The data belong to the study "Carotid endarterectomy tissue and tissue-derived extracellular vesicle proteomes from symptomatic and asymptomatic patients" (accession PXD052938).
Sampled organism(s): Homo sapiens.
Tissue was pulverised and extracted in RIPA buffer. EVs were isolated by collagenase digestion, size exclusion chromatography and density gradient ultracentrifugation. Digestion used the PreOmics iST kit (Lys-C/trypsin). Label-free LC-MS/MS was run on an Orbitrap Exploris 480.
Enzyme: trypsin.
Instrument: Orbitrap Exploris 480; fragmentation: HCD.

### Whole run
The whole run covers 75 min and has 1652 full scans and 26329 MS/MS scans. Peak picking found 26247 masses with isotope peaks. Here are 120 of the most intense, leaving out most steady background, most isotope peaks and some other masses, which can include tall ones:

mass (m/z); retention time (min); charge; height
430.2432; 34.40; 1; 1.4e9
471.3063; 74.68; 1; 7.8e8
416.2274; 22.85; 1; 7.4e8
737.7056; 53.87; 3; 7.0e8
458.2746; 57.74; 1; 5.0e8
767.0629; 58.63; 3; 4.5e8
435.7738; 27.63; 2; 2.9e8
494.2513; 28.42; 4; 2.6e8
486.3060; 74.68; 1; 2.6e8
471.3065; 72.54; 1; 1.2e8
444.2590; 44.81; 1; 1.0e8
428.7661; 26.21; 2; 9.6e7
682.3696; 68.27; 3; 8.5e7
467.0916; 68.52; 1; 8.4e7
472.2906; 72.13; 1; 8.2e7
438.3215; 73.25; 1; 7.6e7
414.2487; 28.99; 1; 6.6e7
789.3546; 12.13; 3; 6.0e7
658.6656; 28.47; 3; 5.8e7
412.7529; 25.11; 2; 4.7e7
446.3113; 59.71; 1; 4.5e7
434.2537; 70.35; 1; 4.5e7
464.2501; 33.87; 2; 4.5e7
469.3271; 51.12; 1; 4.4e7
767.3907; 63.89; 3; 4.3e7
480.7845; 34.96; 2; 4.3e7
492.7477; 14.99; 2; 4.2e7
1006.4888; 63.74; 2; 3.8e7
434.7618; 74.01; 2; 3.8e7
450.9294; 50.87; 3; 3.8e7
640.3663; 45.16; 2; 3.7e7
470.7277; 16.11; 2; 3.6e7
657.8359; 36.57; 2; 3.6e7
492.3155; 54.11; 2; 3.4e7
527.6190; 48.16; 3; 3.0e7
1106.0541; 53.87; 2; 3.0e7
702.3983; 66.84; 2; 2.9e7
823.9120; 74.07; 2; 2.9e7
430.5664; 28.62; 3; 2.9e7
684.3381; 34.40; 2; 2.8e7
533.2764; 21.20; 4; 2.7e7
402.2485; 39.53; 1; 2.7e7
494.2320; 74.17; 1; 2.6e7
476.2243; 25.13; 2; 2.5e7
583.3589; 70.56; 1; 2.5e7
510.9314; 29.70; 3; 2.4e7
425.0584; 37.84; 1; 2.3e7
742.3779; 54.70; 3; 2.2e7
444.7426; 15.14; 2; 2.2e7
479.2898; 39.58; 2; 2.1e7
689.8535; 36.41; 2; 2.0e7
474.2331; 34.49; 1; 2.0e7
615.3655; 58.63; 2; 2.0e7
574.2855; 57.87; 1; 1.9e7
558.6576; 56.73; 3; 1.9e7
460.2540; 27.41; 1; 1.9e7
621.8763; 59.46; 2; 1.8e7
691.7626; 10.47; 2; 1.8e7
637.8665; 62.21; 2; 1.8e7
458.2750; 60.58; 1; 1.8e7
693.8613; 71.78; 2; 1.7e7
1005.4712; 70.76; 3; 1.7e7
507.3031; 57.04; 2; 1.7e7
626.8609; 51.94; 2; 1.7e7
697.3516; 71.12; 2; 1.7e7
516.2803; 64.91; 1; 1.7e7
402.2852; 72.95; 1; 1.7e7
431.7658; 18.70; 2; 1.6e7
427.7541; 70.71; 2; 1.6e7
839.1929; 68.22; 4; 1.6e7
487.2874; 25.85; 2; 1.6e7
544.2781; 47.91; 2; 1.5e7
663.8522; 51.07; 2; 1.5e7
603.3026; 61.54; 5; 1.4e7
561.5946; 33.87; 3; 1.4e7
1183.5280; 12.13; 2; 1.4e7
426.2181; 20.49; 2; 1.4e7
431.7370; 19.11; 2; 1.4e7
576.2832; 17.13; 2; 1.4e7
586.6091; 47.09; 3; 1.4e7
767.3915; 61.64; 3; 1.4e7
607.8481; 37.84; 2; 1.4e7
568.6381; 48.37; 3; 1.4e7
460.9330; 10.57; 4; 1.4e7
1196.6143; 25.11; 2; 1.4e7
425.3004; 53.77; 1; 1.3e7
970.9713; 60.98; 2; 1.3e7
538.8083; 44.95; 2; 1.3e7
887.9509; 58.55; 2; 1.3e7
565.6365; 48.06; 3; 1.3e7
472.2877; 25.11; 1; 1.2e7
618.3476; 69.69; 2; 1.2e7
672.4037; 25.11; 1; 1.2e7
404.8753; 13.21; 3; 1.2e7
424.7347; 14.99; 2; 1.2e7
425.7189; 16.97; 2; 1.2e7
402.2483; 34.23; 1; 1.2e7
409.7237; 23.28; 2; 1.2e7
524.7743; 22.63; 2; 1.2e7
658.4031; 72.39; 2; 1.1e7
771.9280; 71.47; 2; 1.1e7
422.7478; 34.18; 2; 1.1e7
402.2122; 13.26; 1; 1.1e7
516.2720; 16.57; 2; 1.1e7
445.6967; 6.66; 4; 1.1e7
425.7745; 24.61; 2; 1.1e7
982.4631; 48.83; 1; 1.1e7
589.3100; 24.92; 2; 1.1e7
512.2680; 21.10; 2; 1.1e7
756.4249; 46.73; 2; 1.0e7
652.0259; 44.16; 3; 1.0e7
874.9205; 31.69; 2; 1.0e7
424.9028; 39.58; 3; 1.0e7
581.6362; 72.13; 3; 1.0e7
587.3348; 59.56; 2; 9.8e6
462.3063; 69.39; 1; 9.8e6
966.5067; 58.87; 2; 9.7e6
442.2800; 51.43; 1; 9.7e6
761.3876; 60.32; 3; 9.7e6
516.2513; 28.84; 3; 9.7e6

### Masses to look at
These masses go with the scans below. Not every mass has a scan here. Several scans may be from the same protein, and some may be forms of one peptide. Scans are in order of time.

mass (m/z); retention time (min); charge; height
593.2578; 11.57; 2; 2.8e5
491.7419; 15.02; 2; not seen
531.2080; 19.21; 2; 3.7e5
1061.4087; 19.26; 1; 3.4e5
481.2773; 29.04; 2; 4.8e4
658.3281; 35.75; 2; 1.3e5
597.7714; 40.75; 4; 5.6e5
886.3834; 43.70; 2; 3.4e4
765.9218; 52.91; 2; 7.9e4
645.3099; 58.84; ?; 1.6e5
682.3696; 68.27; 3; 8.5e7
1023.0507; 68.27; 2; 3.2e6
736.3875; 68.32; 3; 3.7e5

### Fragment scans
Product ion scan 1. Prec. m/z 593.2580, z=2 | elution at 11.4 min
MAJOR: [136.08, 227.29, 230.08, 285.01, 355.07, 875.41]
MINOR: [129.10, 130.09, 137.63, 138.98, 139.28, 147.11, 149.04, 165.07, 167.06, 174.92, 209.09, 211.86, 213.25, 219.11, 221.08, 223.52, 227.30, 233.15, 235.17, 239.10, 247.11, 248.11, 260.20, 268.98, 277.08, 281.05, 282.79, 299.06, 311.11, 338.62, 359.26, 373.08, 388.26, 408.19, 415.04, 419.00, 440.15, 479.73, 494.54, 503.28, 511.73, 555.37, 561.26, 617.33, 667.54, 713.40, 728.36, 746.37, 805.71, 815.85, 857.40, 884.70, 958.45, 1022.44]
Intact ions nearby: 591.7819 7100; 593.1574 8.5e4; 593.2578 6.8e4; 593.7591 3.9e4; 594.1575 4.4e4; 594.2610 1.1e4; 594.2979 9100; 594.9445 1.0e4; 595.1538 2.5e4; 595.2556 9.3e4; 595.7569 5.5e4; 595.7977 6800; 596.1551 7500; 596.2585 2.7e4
Interpretation: YM(+15.99)EENDQLK
Estimated probability: 0.99
From: B-cell receptor-associated protein 31 (BCAP31, P51572)
Interpreted peaks: {"y1-H2O": 129.10, "y1-NH3": 130.09, "immonium Y": 136.08, "y1": 147.11, "b2-CH4SO": 247.11, "y2": 260.20, "b2": 311.11, "y3": 388.26, "b3": 440.15, "y8-CH4SO++": 479.73, "y4": 503.28, "y8++": 511.73, "precursor-CH4SO++": 561.26, "y5": 617.33, "y6-H2O": 728.36, "y6": 746.37, "y7-H2O": 857.40, "y7": 875.41, "y8-CH4SO": 958.45, "y8": 1022.44}

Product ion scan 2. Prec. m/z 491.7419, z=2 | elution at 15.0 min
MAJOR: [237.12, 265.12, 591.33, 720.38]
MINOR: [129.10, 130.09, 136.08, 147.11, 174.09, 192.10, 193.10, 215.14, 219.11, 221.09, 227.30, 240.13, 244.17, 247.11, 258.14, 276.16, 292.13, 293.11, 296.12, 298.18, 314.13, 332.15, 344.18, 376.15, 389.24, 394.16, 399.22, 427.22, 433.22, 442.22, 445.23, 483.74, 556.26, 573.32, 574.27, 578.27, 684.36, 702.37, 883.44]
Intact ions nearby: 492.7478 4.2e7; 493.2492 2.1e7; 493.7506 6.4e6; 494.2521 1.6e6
Interpretation: no confident match

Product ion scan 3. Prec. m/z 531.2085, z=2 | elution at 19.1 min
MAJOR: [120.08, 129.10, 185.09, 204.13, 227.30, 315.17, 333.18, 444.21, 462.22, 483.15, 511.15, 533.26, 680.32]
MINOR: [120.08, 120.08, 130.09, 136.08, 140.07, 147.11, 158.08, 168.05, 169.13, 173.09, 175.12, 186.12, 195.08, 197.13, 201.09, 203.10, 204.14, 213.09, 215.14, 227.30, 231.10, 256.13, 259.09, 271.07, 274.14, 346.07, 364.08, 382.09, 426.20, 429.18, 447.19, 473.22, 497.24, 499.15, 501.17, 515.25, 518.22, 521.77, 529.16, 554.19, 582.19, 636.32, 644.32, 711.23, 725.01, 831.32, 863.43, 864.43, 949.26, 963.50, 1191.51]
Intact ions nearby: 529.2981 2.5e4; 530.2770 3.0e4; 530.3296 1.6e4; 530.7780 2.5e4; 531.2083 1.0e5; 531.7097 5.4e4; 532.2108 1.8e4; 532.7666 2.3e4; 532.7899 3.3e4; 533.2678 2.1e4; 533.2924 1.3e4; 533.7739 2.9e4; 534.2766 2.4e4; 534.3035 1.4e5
Interpretation: ETC(+47.98)FAEEGK
Estimated probability: 0.90
From: Albumin (ALB, P02768)
Interpreted peaks: {"immonium F": 120.08, "y1-H2O": 129.10, "y1-NH3": 130.09, "y1": 147.11, "int AE-CO": 173.09, "y2-H2O": 186.12, "int AE": 201.09, "a2": 203.10, "y2": 204.13, "b2-H2O": 213.09, "b2": 231.10, "int EE": 259.09, "y3-H2O": 315.17, "y3": 333.18, "b3-H2O": 364.08, "b3": 382.09, "y4-H2O": 444.21, "y4": 462.22, "int C(+47.98)FAE": 499.15, "a4": 501.17, "b4-H2O": 511.15, "y5-H2O": 515.25, "b4": 529.16, "y5": 533.26, "b5-H2O": 582.19, "y6": 680.32, "b6-H2O": 711.23, "y7": 831.32}

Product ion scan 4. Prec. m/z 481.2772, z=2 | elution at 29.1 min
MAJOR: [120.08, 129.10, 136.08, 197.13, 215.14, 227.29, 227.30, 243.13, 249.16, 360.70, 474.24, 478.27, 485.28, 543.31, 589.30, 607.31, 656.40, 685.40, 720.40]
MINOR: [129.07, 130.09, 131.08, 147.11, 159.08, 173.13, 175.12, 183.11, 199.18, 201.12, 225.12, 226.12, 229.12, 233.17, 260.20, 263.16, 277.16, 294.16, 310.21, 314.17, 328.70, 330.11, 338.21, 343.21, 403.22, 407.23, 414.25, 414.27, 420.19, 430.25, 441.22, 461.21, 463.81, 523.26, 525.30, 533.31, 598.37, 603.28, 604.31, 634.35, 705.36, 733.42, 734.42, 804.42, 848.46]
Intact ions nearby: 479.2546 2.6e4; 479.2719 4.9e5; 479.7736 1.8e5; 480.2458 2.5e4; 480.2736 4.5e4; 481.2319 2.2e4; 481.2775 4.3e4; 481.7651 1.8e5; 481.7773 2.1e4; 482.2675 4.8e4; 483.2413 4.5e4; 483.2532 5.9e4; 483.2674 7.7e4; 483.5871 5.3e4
Interpretation: LYSIAAPAR
Estimated probability: 0.90
From: Lysophosphatidylserine lipase ABHD12 (ABHD12, Q8N2K0)
Interpreted peaks: {"immonium Y": 136.08, "y1": 175.12, "a2": 249.16, "b2": 277.16, "y3": 343.21, "y4": 414.25, "y5": 485.28, "y6": 598.37, "y7": 685.40, "y8": 848.46}

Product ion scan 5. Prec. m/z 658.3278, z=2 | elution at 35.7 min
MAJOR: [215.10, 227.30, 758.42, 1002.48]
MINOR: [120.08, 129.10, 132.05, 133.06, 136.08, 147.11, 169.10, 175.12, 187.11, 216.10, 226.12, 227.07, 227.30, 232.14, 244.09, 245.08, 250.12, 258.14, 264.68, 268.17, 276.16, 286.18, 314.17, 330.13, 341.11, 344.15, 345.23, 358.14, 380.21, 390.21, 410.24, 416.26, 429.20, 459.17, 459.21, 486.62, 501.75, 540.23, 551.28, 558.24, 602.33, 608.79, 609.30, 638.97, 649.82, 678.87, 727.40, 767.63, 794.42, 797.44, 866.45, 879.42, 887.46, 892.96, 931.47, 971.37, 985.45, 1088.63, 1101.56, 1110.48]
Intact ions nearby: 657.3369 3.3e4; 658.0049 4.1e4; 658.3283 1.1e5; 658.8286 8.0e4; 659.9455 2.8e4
Interpretation: VN(+0.98)VDEVGGEALGR
Estimated probability: 0.98
From: Hemoglobin subunit beta (HBB, P68871) (or a close relative)
Interpreted peaks: {"y1": 175.12, "a2": 187.11, "b2": 215.10, "int DE-H2O": 227.07, "y2": 232.14, "int GGE": 244.09, "int DE": 245.08, "a3": 286.18, "b3": 314.17, "int N(+0.98)VD": 330.13, "int VDE": 344.15, "y3": 345.23, "y4": 416.26, "b4": 429.20, "int N(+0.98)VDE": 459.17, "y10++": 501.75, "b5-H2O": 540.23, "y11++": 551.28, "b5": 558.24, "y6": 602.33, "y12++": 608.79, "y12++ isotope": 609.30, "y8": 758.42, "y9": 887.46, "y10-NH3": 985.45, "y10": 1002.48, "y11": 1101.56}

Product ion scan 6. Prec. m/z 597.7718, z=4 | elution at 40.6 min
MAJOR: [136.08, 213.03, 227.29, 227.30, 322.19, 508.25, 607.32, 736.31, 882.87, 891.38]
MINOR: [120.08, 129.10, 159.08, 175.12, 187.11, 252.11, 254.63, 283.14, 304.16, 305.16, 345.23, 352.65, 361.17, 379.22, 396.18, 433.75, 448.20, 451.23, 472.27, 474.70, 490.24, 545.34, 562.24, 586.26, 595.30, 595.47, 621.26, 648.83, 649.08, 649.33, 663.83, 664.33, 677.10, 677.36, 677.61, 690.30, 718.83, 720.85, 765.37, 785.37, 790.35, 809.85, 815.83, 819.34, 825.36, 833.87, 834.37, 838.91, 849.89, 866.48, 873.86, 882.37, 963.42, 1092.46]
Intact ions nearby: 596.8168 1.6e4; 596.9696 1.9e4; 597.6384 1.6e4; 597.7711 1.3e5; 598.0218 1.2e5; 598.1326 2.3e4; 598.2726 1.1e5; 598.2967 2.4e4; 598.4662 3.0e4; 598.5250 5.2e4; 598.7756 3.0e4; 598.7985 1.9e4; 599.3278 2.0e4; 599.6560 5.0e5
Interpretation: YFYNQEESVRFDSDVGEFR with an M+1 precursor
Estimated probability: 0.90
From: HLA class II histocompatibility antigen, DRB1 beta chain (HLA-DRB1, P01911)
Interpreted peaks: {"immonium F": 120.08, "immonium Y": 136.08, "y1": 175.12, "y4++": 254.63, "a2": 283.14, "y5++": 304.16, "y2-NH3": 305.16, "y2": 322.19, "y3": 451.23, "y4-H2O": 490.24, "y4": 508.25, "y5": 607.32, "y11++": 663.83, "y11++ isotope": 664.33}

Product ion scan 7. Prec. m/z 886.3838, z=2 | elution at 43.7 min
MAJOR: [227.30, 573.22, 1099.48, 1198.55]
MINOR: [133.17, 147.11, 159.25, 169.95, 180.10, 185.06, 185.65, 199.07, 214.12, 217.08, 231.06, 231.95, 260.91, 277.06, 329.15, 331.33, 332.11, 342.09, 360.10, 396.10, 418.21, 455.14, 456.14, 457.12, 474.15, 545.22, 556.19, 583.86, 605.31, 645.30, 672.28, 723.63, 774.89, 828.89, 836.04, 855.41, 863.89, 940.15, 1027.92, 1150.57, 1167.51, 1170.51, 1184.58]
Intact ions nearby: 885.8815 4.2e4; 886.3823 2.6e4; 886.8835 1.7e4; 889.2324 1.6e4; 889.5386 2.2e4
Interpretation: unknown

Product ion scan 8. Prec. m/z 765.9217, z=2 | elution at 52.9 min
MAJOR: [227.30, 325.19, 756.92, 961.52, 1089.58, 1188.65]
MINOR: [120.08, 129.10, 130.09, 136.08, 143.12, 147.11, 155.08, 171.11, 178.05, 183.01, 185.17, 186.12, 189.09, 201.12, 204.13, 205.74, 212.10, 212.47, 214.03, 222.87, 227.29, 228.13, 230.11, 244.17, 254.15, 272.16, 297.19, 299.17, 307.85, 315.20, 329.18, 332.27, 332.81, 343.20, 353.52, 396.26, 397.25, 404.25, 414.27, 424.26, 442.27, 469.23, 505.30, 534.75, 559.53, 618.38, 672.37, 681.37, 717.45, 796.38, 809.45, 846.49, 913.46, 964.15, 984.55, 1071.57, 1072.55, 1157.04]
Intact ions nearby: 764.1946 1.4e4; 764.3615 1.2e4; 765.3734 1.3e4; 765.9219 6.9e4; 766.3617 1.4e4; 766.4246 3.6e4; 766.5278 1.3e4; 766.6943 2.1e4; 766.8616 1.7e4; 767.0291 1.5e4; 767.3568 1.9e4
Interpretation: LEKAENQ(+0.98)VLAMRK
Estimated probability: 0.98
From: B-cell receptor-associated protein 31 (BCAP31, P51572)
Interpreted peaks: {"y1-H2O": 129.10, "y1-NH3": 130.09, "y1": 147.11, "int EKA": 329.18, "a4": 414.27, "b4-H2O": 424.26, "b4": 442.27, "y4": 505.30, "y5": 618.38, "y6": 717.45, "precursor-H2O++": 756.92, "b7-H2O": 796.38, "y7": 846.49, "b8": 913.46, "y9-H2O": 1071.57, "y9-NH3": 1072.55, "y9": 1089.58}

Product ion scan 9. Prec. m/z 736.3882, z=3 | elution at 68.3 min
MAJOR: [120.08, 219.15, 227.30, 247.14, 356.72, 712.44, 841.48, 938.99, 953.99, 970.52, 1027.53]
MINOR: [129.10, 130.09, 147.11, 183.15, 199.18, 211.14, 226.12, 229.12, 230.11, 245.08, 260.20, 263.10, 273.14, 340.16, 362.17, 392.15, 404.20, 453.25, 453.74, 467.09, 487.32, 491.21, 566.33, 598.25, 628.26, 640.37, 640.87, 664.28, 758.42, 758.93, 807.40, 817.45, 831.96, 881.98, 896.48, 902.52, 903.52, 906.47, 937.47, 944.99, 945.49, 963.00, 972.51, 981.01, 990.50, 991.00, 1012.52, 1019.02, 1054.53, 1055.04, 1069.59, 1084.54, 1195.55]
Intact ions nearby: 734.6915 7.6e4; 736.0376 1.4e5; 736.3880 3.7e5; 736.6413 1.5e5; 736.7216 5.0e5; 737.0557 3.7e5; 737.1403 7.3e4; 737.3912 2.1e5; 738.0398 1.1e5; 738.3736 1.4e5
Interpretation: VFDEFK(+162.05)PLVEEPQNLIK
Estimated probability: 0.80
From: Albumin (ALB, P02768), if the peptide is right
Interpreted peaks: {"immonium F": 120.08, "y1-H2O": 129.10, "y1-NH3": 130.09, "y1": 147.11, "int PL-CO": 183.15, "int PL": 211.14, "a2": 219.15, "int PQ": 226.12, "int VE": 229.12, "int DE": 245.08, "b2": 247.14, "y2": 260.20, "int FD": 263.10, "int PQN": 340.16, "y6++": 356.72, "b3": 362.17, "int FDE": 392.15, "int PQNL": 453.25, "y4": 487.32, "b4": 491.21, "int PQNLI": 566.33, "y11++": 640.37, "y11++ isotope": 640.87, "y6": 712.44, "y7": 841.48, "y8": 970.52, "y15++": 981.01, "y9": 1069.59}

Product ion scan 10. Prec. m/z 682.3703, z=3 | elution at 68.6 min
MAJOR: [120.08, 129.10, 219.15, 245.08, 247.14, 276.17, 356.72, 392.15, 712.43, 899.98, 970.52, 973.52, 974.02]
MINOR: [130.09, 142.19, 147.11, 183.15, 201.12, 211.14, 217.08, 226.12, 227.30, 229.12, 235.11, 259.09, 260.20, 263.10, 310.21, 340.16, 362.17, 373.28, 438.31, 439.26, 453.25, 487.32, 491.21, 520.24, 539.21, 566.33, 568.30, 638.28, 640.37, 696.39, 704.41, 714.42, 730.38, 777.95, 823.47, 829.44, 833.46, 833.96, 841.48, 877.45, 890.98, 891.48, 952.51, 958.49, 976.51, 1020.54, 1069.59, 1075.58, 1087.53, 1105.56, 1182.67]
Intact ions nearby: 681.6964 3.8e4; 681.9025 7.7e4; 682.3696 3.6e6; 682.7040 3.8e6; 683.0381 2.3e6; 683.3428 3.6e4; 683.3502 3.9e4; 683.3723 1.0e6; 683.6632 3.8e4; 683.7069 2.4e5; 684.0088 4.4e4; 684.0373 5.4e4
Interpretation: VFDEFKPLVEEPQNLIK
Estimated probability: 0.99
From: Albumin (ALB, P02768)
Interpreted peaks: {"immonium F": 120.08, "y1-H2O": 129.10, "y1-NH3": 130.09, "y1": 147.11, "int PL-CO": 183.15, "int VE-CO": 201.12, "int PL": 211.14, "int DE-CO": 217.08, "a2": 219.15, "int PQ": 226.12, "int VE": 229.12, "int FD-CO": 235.11, "int DE": 245.08, "b2": 247.14, "int EE": 259.09, "y2": 260.20, "int FD": 263.10, "int FK": 276.17, "int PLV": 310.21, "int PQN": 340.16, "y6++": 356.72, "b3": 362.17, "y3": 373.28, "int FDE": 392.15, "int KPLV": 438.31, "int PLVE": 439.26, "int PQNL": 453.25, "y4": 487.32, "b4": 491.21, "int DEFK": 520.24, "int FDEF": 539.21, "int PQNLI": 566.33, "int PLVEE": 568.30, "b5": 638.28, "y11++": 640.37, "y12++": 704.41, "y6": 712.43, "y13++": 777.95, "y7-H2O": 823.47, "y14-H2O++": 833.46, "y14-H2O++ isotope": 833.96, "y7": 841.48, "y15-H2O++": 890.98, "y15-NH3++": 891.48, "y15++": 899.98, "y8-H2O": 952.51, "y8": 970.52, "y16++": 973.52, "y16++ isotope": 974.02, "b8": 976.51, "y9": 1069.59, "b9": 1075.58, "y10": 1182.67}

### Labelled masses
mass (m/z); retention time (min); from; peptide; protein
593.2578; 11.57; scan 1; YM(+15.99)EENDQLK; BCAP31
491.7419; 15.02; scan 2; unlabelled; -
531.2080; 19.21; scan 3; ETC(+47.98)FAEEGK; ALB
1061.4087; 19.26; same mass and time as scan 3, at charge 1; ETC(+47.98)FAEEGK; ALB
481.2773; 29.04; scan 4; LYSIAAPAR; ABHD12
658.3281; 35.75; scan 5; VN(+0.98)VDEVGGEALGR; HBB (or a close relative)
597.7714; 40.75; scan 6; YFYNQEESVRFDSDVGEFR with an M+1 precursor; HLA-DRB1
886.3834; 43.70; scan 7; unlabelled; -
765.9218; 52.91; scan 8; LEKAENQ(+0.98)VLAMRK; BCAP31
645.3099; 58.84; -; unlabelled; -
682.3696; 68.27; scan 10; VFDEFKPLVEEPQNLIK; ALB
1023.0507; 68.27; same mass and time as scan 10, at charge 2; VFDEFKPLVEEPQNLIK; ALB
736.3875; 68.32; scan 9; VFDEFK(+162.05)PLVEEPQNLIK (uncertain); ALB, if the peptide is right

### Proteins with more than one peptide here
- Scans 1 and 8: 2 peptides of B-cell receptor-associated protein 31 (BCAP31, P51572). These scans cover residues 150-158 and 202-214 of its 246 residues.
- Scans 3 and 10: 2 peptides of Albumin (ALB, P02768). These scans cover residues 397-413 and 589-597 of its 609 residues. Scan 9 may belong here too.